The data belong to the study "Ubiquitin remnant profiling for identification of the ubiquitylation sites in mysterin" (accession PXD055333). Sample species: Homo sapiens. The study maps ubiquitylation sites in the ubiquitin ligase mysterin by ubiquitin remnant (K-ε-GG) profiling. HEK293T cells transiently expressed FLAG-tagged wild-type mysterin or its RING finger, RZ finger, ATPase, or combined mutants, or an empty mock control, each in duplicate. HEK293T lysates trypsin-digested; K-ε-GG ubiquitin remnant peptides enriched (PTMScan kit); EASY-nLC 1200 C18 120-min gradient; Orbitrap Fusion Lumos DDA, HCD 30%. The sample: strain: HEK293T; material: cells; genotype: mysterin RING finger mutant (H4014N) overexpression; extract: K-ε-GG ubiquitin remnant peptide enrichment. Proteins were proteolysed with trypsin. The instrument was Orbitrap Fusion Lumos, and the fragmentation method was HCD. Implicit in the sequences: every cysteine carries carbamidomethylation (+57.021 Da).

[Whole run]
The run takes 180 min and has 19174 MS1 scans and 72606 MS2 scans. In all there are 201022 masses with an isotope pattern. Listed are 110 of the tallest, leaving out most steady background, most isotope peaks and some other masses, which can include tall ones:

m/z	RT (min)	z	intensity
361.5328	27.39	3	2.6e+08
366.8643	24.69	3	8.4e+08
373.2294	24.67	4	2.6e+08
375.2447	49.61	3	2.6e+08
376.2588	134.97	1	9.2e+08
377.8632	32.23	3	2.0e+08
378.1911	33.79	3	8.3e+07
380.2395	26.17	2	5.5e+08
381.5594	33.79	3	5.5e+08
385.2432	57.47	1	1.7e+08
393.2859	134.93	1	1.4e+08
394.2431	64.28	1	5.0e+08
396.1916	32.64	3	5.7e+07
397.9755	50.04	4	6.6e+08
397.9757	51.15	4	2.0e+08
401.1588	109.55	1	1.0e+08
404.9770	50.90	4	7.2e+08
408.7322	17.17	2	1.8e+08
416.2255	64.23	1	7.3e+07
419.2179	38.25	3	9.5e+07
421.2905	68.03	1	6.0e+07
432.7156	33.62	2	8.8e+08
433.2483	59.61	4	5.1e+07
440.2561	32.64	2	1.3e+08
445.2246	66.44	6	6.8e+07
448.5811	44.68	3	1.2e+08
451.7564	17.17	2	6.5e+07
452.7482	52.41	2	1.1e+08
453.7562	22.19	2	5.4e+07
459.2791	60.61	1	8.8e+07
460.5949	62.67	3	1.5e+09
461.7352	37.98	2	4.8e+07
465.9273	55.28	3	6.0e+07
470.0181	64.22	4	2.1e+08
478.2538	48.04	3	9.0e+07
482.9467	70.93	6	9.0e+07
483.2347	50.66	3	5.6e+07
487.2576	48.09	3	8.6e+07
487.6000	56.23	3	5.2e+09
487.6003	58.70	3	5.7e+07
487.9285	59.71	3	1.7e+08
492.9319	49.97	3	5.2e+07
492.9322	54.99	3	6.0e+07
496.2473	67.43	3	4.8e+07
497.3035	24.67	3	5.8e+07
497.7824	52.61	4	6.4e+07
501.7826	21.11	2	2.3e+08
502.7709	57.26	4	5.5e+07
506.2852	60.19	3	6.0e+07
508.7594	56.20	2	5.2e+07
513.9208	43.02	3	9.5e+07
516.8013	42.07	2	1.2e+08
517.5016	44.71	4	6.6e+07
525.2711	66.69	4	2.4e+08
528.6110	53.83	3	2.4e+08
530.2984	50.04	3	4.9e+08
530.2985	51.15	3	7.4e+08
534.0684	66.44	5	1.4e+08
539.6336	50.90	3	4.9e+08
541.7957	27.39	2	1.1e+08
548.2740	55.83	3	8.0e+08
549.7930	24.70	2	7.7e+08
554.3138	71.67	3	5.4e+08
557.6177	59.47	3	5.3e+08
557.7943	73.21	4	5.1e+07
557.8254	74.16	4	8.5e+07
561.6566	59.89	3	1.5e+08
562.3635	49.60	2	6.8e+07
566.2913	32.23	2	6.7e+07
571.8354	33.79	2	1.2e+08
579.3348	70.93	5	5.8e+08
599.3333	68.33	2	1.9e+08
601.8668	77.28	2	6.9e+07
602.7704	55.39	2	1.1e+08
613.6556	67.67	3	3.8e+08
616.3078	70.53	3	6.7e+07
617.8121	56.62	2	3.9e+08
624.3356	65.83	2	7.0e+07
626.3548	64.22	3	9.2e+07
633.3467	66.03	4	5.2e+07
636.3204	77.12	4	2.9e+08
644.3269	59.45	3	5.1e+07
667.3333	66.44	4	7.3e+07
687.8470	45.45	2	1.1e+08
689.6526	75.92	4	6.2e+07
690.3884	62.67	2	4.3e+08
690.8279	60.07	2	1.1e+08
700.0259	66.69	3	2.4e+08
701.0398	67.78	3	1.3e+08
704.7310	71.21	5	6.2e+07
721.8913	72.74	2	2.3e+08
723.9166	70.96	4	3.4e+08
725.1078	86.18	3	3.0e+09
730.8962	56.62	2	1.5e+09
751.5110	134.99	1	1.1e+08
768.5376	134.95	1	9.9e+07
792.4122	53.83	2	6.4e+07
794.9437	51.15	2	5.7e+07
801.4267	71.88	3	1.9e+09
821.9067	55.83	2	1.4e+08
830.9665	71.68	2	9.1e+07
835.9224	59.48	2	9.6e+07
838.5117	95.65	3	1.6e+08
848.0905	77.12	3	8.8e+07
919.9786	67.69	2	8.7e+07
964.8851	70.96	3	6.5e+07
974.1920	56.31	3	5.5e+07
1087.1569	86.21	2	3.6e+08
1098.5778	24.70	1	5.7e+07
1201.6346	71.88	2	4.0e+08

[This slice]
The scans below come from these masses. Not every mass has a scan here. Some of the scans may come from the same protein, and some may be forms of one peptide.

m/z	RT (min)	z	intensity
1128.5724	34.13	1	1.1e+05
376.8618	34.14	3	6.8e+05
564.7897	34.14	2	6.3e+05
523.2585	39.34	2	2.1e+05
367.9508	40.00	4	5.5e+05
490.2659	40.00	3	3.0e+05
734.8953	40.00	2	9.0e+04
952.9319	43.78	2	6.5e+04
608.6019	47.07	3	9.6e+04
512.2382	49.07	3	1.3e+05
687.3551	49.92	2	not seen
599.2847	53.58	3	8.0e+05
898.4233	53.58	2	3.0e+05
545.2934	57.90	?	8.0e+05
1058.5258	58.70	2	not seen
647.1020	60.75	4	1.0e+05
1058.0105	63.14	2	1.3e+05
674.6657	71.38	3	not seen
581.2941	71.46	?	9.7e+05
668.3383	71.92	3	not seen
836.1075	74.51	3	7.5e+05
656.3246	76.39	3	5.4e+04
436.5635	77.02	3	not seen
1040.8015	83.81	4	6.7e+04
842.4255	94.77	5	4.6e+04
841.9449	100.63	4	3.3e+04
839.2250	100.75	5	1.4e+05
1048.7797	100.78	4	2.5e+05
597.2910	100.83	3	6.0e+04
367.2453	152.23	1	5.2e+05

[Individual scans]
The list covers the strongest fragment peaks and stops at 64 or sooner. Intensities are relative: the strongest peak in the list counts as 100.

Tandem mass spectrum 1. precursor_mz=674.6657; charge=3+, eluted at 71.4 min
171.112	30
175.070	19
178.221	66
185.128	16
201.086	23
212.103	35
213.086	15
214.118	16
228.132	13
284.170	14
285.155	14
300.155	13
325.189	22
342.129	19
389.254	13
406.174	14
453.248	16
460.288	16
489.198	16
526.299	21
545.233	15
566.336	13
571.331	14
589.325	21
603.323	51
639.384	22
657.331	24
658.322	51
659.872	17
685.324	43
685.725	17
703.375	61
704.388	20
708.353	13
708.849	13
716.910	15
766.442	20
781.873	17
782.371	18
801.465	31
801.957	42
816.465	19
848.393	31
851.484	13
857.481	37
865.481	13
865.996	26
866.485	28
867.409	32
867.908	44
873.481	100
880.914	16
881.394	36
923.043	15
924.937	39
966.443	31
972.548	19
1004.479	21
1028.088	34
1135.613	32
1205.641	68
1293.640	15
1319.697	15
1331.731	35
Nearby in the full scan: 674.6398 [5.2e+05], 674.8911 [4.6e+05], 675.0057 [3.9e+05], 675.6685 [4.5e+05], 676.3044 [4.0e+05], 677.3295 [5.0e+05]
Possible peptides:
* DSPDEFPVYVGINEAK[+114.0429]K, probability 0.75
* DSPDEFPVYVGINEAKK[+114.0429], probability 0.20
Peak labels for the leading candidate:
389.254	y2
460.288	y3
703.375	y5
816.465	y6
873.481	y7
972.548	y8
1135.613	y9
1331.731	y11
175.070	a2
285.155	internal GIN
342.129	internal PDE
489.198	internal PDEF
685.324	internal PDEFPV

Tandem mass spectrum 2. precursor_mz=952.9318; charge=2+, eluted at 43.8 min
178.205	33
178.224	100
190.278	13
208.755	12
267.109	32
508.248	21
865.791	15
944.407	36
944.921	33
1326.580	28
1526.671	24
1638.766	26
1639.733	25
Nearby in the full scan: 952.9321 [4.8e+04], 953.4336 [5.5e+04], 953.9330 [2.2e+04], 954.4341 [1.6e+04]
Possible peptides:
* HELQANCYEEVK[+114.0429]DR, probability 0.60
Peak labels:
1326.580	y9
1638.766	y12
267.109	b2
508.248	b4
944.407	precursor-NH3++

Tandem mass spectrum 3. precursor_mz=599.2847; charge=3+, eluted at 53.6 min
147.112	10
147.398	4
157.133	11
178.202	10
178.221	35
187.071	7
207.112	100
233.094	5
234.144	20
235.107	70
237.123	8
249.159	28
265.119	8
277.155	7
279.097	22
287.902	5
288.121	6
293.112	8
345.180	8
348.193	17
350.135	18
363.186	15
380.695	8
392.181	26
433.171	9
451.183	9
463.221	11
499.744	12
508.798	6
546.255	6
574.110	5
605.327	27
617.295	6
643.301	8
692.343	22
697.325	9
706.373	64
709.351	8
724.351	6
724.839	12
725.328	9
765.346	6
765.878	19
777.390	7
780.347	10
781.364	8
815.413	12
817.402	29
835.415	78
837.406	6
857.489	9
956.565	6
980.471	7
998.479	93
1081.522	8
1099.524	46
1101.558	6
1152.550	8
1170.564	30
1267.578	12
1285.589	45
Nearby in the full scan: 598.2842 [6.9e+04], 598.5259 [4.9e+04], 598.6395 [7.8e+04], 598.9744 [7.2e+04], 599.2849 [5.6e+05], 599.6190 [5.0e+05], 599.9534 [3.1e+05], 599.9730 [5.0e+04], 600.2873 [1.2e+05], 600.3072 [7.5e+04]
Possible peptides:
* YALYDATYETK[+114.0429]ESK, probability 0.99
Peak labels:
147.112	y1
234.144	y2
363.186	y3
605.327	y4
706.373	y5
835.415	y6
998.479	y7
499.744	y7++
1099.524	y8
1170.564	y9
1285.589	y10
643.301	y10++
724.839	y11++
781.364	y12++
235.107	b2
348.193	b3
697.325	b6
345.180	y3-H2O
817.402	y6-H2O
980.471	y7-H2O
1081.522	y8-H2O
1152.550	y9-H2O
1267.578	y10-H2O
780.347	b7-H2O
207.112	a2
187.071	internal DA
237.123	internal TY-CO
249.159	internal LY-CO
265.119	internal TY
277.155	internal LY
279.097	internal YD
288.121	internal DAT
293.112	internal YE
350.135	internal YDA
392.181	internal LYD
451.183	internal YDAT
463.221	internal ALYD

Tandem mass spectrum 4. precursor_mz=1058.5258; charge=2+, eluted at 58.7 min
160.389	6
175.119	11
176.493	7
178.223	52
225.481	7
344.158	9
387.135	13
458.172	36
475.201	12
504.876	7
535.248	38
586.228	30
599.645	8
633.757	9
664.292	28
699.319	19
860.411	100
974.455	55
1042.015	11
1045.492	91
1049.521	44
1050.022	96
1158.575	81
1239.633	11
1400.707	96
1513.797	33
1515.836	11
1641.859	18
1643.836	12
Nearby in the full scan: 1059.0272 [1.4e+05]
Possible peptides:
* QMSGAQIK[+114.0429]IANPVEGSTDR, probability 0.99
Peak labels:
175.119	y1
535.248	y5
664.292	y6
860.411	y8
974.455	y9
1045.492	y10
1158.575	y11
1400.707	y12
1513.797	y13
1641.859	y14
475.201	b5
387.135	b4-NH3
458.172	b5-NH3
586.228	b6-NH3
699.319	b7-NH3
1049.521	precursor-H2O++
1050.022	precursor-NH3++
344.158	internal SGAQ

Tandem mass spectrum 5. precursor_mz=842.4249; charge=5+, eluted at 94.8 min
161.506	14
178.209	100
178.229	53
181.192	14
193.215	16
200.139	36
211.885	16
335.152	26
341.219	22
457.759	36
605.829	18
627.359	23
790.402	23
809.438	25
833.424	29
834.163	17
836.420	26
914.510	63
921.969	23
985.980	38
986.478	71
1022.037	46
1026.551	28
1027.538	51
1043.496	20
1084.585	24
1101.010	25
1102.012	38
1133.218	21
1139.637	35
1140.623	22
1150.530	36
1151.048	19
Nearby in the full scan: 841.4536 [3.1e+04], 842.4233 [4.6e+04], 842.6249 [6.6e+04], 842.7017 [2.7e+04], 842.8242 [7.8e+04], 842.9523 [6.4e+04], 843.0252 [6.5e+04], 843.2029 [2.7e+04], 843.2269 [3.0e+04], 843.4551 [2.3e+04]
Possible peptides:
* NIILEEGKEILVGDVGQTVDDPYATFVKM[+15.9949]LPDK[+114.0429]DCR, probability 0.30
* NIILEEGKEILVGDVGQTVDDPYATFVK[+114.0429]M[+15.9949]LPDKDCR, probability 0.30
Peak labels for the leading candidate:
335.152	y2
985.980	y15++
1043.496	y16++
1101.010	y17++
341.219	b3
1026.551	b9
1139.637	b10
200.139	a2
986.478	y15++ iso1

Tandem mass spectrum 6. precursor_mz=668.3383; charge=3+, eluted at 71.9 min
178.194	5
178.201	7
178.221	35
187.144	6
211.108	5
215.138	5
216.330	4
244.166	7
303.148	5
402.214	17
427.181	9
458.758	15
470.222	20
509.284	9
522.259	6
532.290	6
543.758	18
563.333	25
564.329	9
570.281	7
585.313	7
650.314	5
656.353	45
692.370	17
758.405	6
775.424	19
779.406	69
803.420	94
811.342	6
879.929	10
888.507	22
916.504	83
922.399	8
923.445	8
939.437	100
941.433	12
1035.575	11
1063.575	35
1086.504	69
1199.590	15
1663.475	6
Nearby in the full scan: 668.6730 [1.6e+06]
Possible peptides:
* RPPSAFFLFCSEYRPK via the M+1 peak, probability 0.90
Peak labels:
244.166	y2
563.333	y4
692.370	y5
779.406	y6
939.437	y7
470.222	y7++
1086.504	y8
543.758	y8++
1199.590	y9
509.284	b5
656.353	b6
803.420	b7
402.214	b7++
916.504	b8
458.758	b8++
1063.575	b9
532.290	b9++
879.929	b14++
775.424	a7
888.507	a8
1035.575	a9

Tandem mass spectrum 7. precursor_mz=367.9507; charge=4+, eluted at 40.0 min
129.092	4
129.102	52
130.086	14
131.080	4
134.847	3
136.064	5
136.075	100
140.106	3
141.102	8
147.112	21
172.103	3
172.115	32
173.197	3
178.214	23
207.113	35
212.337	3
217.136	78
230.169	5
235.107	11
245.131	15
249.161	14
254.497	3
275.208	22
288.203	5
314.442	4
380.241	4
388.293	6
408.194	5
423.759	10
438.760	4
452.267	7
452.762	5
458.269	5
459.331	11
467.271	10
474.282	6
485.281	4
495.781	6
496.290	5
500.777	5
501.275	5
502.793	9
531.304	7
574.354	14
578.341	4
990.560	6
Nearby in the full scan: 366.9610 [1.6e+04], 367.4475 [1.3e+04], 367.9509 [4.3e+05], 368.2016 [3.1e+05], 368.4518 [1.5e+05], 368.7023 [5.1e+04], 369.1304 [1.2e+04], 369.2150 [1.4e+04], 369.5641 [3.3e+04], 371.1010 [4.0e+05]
Possible peptides:
* MIYASSK[+114.0429]DAIKK, probability 0.99
Peak labels:
147.112	y1
275.208	y2
388.293	y3
459.331	y4
230.169	y4++
574.354	y5
452.267	y7++
990.560	y8
495.781	y8++
531.304	y9++
245.131	b2
408.194	b3
129.102	y1-H2O
130.086	y1-NH3
217.136	a2
207.113	internal YA-CO
235.107	internal YA
136.075	immonium Y

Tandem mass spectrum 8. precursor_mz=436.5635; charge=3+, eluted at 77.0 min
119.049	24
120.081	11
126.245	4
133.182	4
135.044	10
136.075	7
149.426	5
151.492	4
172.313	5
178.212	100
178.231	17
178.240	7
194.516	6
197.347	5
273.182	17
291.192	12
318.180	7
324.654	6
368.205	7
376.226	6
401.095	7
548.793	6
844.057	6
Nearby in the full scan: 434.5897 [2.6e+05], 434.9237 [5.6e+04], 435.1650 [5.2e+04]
Possible peptides: unknown

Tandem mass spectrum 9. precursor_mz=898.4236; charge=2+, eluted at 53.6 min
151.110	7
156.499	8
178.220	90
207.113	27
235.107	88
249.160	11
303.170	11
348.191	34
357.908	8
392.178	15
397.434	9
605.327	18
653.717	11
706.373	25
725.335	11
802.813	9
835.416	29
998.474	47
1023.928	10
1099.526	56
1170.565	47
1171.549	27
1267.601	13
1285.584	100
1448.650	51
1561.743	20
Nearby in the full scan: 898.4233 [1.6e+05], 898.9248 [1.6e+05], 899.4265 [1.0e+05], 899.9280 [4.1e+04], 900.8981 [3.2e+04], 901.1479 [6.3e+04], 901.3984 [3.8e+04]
The same neutral mass as scan 3, at another charge and at about the same time. Recurring here: scan 3's b3, y4, y5, y6, y7, y8, y9 and y10.
Possible peptides:
* YALYDATYETK[+114.0429]ESK, probability 0.95
Peak labels:
605.327	y4
706.373	y5
835.416	y6
998.474	y7
1099.526	y8
1170.565	y9
1285.584	y10
1448.650	y11
1561.743	y12
235.107	b2
348.191	b3
207.113	a2

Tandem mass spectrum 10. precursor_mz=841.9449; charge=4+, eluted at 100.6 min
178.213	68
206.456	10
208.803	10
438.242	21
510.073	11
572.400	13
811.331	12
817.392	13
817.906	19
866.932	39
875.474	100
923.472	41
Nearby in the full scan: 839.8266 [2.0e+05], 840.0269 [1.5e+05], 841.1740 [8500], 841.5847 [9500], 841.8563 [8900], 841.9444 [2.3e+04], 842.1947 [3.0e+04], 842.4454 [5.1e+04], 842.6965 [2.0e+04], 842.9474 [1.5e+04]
Possible peptides:
* DIAK[+114.0429]HLPDGCPAMLVLPLYASLPYAQQLR, probability 0.60
Peak labels:
875.474	y7
438.242	y7++
817.392	b14++
866.932	b15++
923.472	b16++

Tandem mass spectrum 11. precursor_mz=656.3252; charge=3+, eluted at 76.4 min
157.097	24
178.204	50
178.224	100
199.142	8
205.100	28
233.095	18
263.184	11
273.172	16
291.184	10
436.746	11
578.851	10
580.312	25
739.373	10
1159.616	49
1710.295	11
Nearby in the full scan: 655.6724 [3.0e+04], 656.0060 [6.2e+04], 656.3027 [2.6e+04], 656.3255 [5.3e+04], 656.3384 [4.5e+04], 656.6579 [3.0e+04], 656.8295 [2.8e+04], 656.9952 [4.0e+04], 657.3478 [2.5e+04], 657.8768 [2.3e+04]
Possible peptides:
* TMAWGNFPAEK[+114.0429]GQLFR, probability 0.60
Peak labels:
1159.616	y9
580.312	y9++
739.373	y12++
233.095	b2
205.100	a2

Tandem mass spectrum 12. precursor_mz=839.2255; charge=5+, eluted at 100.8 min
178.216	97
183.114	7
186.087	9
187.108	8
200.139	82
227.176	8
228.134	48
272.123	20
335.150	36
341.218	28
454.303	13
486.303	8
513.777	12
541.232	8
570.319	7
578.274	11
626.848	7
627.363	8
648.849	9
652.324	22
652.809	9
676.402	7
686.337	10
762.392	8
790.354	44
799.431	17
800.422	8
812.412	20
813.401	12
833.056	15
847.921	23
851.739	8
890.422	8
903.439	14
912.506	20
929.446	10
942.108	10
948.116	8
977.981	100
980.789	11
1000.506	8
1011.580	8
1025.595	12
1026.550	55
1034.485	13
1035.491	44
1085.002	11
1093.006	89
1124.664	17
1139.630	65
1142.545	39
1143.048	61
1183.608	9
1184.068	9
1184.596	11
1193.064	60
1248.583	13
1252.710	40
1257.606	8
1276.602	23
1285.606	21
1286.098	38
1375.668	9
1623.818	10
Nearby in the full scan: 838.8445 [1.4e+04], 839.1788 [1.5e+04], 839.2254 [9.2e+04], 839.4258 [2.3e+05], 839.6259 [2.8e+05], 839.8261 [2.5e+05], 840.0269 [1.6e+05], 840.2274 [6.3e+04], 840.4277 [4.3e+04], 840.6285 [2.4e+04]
Possible peptides:
* NIILEEGKEILVGDVGQTVDDPYATFVK[+114.0429]MLPDKDCR, probability 0.99
Peak labels:
335.150	y2
578.274	y4
790.354	y6
903.439	y7
1034.485	y8
1276.602	y9
1375.668	y10
1623.818	y12
812.412	y12++
847.921	y13++
929.446	y14++
977.981	y15++
652.324	y15+++
1035.491	y16++
1093.006	y17++
1142.545	y18++
1193.064	y19++
1285.606	y21++
890.422	y22+++
980.789	y25+++
228.134	b2
341.218	b3
454.303	b4
1026.550	b9
513.777	b9++
1139.630	b10
570.319	b10++
1252.710	b11
676.402	b12++
1184.068	y19-H2O++
1248.583	y20-NH3++
200.139	a2
186.087	internal GQ
227.176	internal II
272.123	internal VGD
1143.048	y18++ iso1
1286.098	y21++ iso1

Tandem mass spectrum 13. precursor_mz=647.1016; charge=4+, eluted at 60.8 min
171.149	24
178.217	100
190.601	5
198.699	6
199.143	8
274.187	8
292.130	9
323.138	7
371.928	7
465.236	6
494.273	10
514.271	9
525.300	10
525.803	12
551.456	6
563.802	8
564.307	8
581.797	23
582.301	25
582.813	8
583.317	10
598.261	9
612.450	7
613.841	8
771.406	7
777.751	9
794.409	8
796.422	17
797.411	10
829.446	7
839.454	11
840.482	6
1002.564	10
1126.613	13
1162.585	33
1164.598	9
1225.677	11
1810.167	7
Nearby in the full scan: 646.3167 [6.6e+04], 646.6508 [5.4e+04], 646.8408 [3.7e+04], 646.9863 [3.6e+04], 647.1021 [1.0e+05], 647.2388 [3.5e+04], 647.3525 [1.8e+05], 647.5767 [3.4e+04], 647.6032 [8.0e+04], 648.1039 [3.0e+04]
Possible peptides:
* VVTK[+114.0429]TFHGAGLVVPVDKNDVGYR, probability 0.60
Peak labels:
494.273	y4
1162.585	y10
581.797	y10++
796.422	y21+++
829.446	y22+++
199.143	b2
1225.677	b11
525.300	b4-NH3
171.149	a2
582.301	y10++ iso1

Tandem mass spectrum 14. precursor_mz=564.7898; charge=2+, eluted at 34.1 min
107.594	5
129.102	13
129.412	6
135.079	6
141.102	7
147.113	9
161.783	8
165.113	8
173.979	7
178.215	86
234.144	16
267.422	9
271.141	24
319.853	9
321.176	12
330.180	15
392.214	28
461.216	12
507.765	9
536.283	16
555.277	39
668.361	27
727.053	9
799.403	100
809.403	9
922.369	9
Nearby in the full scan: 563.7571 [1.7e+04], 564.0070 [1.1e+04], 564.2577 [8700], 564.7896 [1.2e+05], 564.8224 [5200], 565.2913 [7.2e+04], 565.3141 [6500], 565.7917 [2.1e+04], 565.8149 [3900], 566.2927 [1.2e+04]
Possible peptides:
* SK[+114.0429]MIYASSK, probability 0.99
Peak labels:
147.113	y1
234.144	y2
321.176	y3
392.214	y4
555.277	y5
668.361	y6
799.403	y7
330.180	b2
461.216	b3
129.102	y1-H2O

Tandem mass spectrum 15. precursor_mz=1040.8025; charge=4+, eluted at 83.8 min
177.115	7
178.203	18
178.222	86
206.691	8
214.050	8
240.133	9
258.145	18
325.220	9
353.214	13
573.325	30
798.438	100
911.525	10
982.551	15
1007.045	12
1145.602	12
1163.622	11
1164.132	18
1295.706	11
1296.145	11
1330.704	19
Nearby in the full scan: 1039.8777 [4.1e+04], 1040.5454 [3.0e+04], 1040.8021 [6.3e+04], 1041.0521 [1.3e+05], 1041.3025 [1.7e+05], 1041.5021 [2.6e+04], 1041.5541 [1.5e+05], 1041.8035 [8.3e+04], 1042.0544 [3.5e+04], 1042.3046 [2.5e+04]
Possible peptides:
* GVTIPYRPK[+114.0429]PSSSPVIFAGGQAYTIQGQYAIPQPDLTK, probability 0.60
Peak labels:
573.325	y5
798.438	y7
911.525	y8
982.551	y9
1330.704	y12
258.145	b3
240.133	b3-H2O

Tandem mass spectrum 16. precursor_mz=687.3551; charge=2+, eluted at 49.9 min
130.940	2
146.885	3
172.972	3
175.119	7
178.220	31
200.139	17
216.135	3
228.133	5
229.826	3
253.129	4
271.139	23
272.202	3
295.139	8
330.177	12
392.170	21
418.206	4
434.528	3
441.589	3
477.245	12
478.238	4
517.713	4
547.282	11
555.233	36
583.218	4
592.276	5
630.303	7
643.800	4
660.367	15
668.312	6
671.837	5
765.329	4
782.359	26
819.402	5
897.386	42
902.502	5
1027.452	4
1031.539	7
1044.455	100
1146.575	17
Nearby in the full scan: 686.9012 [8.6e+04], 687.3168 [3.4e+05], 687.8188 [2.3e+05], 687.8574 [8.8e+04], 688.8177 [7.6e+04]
Possible peptides:
* NIDEK[+114.0429]LTEAAR, probability 0.99
Peak labels:
175.119	y1
547.282	y5
660.367	y6
902.502	y7
1031.539	y8
1146.575	y9
228.133	b2
200.139	a2

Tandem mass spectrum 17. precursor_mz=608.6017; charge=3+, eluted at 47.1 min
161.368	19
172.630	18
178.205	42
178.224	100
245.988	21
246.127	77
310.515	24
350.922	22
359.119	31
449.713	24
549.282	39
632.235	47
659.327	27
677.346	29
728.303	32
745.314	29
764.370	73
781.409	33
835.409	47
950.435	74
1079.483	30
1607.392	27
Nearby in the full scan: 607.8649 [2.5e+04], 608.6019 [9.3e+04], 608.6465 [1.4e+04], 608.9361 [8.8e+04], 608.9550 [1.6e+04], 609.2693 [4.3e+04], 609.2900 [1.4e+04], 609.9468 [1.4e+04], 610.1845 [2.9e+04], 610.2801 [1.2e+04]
Possible peptides:
* CLDENLEDASQCK[+114.0429]K, probability 0.95
Peak labels:
549.282	y3
677.346	y4
764.370	y5
835.409	y6
950.435	y7
1079.483	y8
632.235	b5
745.314	b6
659.327	y4-H2O
728.303	b6-NH3
246.127	a2
359.119	internal DEN

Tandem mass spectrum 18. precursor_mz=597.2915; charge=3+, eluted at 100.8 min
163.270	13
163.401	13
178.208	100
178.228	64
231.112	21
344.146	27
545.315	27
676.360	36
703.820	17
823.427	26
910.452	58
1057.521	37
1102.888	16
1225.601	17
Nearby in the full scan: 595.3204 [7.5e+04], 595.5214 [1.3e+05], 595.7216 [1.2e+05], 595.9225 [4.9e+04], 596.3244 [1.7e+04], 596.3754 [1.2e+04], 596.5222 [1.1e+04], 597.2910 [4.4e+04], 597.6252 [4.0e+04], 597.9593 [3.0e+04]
Possible peptides:
* EFLDDLFSFMQK[+114.0429]R, probability 0.90
Peak labels:
545.315	y3
676.360	y4
823.427	y5
910.452	y6
1057.521	y7
344.146	internal LDD

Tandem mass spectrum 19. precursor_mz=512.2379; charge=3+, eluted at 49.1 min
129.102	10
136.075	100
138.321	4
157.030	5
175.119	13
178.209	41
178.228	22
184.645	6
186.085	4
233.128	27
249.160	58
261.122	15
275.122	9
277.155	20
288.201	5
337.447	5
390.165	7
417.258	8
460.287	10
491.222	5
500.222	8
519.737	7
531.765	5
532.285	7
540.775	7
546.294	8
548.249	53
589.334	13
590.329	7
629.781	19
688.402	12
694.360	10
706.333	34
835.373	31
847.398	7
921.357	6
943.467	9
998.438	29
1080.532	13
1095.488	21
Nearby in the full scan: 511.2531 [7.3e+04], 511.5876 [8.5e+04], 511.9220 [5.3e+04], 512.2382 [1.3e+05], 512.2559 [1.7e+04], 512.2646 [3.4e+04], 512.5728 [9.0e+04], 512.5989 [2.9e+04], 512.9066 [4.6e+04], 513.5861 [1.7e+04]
Possible peptides:
* YLYPYECEK[+114.0429]R, probability 0.99
Peak labels:
175.119	y1
417.258	y2
706.333	y4
835.373	y5
998.438	y6
1095.488	y7
548.249	y7++
629.781	y8++
277.155	b2
249.160	a2
233.128	internal YP-CO
261.122	internal YP
390.165	internal PYE
136.075	immonium Y

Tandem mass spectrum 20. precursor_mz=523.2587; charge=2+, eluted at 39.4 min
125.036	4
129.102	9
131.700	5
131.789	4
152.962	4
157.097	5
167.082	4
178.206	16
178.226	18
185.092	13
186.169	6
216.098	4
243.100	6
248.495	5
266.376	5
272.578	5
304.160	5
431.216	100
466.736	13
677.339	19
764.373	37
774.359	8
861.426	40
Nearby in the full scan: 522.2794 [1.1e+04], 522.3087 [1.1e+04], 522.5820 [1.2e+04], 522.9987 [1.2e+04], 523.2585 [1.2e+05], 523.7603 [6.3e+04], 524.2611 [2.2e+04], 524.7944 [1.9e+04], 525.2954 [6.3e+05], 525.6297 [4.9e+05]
Possible peptides:
* [+42.0106]-AAPSMK[+114.0429]ER, probability 0.99
Peak labels:
304.160	y2
677.339	y4
764.373	y5
861.426	y6
431.216	y6++
466.736	y7++
185.092	b2
167.082	b2-H2O
157.097	a2

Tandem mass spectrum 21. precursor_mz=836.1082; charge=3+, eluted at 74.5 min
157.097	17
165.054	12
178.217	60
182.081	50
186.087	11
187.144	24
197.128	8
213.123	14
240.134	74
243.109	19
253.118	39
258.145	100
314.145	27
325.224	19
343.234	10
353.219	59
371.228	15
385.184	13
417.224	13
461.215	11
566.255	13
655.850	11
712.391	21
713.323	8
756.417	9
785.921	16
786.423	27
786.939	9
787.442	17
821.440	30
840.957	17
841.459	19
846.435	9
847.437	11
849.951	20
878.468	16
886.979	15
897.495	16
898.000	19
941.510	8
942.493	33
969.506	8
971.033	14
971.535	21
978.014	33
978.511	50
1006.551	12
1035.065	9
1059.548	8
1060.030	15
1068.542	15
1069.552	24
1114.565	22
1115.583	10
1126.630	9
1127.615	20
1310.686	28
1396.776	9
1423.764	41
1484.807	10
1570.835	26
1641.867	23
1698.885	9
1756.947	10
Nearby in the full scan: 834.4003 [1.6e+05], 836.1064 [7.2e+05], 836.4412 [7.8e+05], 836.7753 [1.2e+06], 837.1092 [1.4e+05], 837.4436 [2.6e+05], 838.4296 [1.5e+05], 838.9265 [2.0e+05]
Possible peptides:
* GVTIPYRPK[+114.0429]PSSSPVIFAGGQAY, probability 0.99
Peak labels:
182.081	y1
253.118	y2
566.255	y6
713.323	y7
1068.542	y19++
157.097	b2
258.145	b3
371.228	b4
787.442	b7
1126.630	b9
840.957	b15++
897.495	b16++
971.033	b17++
1006.551	b18++
1035.065	b19++
1127.615	b21++
1059.548	y19-H2O++
1060.030	y19-NH3++
240.134	b3-H2O
353.219	b4-H2O
343.234	a4
186.087	internal AGG
243.109	internal GGQ
314.145	internal AGGQ
417.224	internal PYR
756.417	internal PYRPK[+114.0429]
841.459	b15++ iso1
898.000	b16++ iso1
971.535	b17++ iso1

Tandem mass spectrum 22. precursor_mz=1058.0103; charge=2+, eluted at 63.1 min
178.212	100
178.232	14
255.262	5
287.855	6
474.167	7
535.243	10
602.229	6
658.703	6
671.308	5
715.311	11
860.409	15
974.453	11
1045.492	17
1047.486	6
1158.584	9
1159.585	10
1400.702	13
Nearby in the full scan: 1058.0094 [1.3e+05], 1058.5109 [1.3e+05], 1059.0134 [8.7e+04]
Compared with scan 4, this peptide measures about 1.03 Da lighter. The peaks in common include that scan's y5, y8, y9, y10, y11 and y12. Moved by the same mass: that scan's b5 to 474.167.
Possible peptides:
* [-17.0265]-QM[+15.9949]SGAQIK[+114.0429]IANPVEGSTDR, probability 0.90
Peak labels:
535.243	y5
860.409	y8
974.453	y9
1045.492	y10
1158.584	y11
1400.702	y12
474.167	b5
602.229	b6
715.311	b7
1159.585	y11 iso1

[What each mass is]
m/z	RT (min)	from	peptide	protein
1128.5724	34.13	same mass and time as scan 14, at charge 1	SK[+114.0429]MIYASSK	CFL1 (or a close relative)
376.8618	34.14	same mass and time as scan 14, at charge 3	SK[+114.0429]MIYASSK	CFL1 (or a close relative)
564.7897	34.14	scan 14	SK[+114.0429]MIYASSK	CFL1 (or a close relative)
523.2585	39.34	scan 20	[+42.0106]-AAPSMK[+114.0429]ER	COA6
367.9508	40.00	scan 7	MIYASSK[+114.0429]DAIKK	CFL1 (or a close relative)
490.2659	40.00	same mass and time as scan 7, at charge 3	MIYASSK[+114.0429]DAIKK	CFL1 (or a close relative)
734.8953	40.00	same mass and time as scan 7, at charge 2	MIYASSK[+114.0429]DAIKK	CFL1 (or a close relative)
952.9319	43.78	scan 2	HELQANCYEEVK[+114.0429]DR (uncertain)	CFL1, if the peptide is right
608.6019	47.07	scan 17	CLDENLEDASQCK[+114.0429]K	COA6
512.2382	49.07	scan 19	YLYPYECEK[+114.0429]R	ARID3A
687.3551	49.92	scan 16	NIDEK[+114.0429]LTEAAR	HPF1
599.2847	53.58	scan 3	YALYDATYETK[+114.0429]ESK	CFL1 (or a close relative)
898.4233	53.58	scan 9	YALYDATYETK[+114.0429]ESK	CFL1 (or a close relative)
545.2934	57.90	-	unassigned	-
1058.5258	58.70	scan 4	QMSGAQIK[+114.0429]IANPVEGSTDR	PCBP2
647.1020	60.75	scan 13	VVTK[+114.0429]TFHGAGLVVPVDKNDVGYR (uncertain)	HPF1, if the peptide is right
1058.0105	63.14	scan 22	[-17.0265]-QM[+15.9949]SGAQIK[+114.0429]IANPVEGSTDR	PCBP2
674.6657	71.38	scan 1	DSPDEFPVYVGINEAK[+114.0429]K (site uncertain)	HPF1
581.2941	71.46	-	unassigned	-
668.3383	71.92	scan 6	RPPSAFFLFCSEYRPK via the M+1 peak	HMGB1
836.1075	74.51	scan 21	GVTIPYRPK[+114.0429]PSSSPVIFAGGQAY	a variant or close relative of PCBP2
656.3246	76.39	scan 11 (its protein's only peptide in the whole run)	TMAWGNFPAEK[+114.0429]GQLFR (uncertain)	CRTC2, if the peptide is right (rests on one peptide)
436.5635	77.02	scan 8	unassigned	-
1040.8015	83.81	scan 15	GVTIPYRPK[+114.0429]PSSSPVIFAGGQAYTIQGQYAIPQPDLTK (uncertain)	a variant or close relative of PCBP2, if the peptide is right
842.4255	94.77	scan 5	NIILEEGKEILVGDVGQTVDDPYATFVKM[+15.9949]LPDK[+114.0429]DCR (only a guess)	CFL1, if the peptide is right
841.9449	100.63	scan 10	DIAK[+114.0429]HLPDGCPAMLVLPLYASLPYAQQLR (uncertain)	DHX33, if the peptide is right
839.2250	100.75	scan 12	NIILEEGKEILVGDVGQTVDDPYATFVK[+114.0429]MLPDKDCR	CFL1
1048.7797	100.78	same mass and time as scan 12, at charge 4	NIILEEGKEILVGDVGQTVDDPYATFVK[+114.0429]MLPDKDCR	CFL1
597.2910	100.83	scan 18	EFLDDLFSFMQK[+114.0429]R	ARID3A (or a close relative)
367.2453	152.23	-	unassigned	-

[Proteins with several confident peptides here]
- Scans 1 and 16: 2 peptides of Histone PARylation factor 1 (HPF1, Q9NWY4). These scans cover residues 134-150 and 187-197 of its 346 residues. Scan 13 may belong here too.
- Scans 3, 7, 9, 12 and 14: 4 peptides of Cofilin-1 (CFL1, P23528). These scans cover residues 46-95 and 113-126 of its 166 residues. 3 of the peptides could also come from a close relative. Scans 2 and 5 may belong here too.
- Scans 4, 21 and 22: 2 peptides of Poly(rC)-binding protein 2 (PCBP2, Q15366) or of its close relatives. Scan 15 may belong here too.
- Scans 17 and 20: 2 peptides of Cytochrome c oxidase assembly factor 6 homolog (COA6, Q5JTJ3). These scans cover residues 48-55 and 68-81 of its 125 residues.
- Scans 18 and 19: 2 peptides of AT-rich interactive domain-containing protein 3A (ARID3A, Q99856). These scans cover residues 243-255 and 321-330 of its 593 residues. 1 of the peptides could also come from a close relative.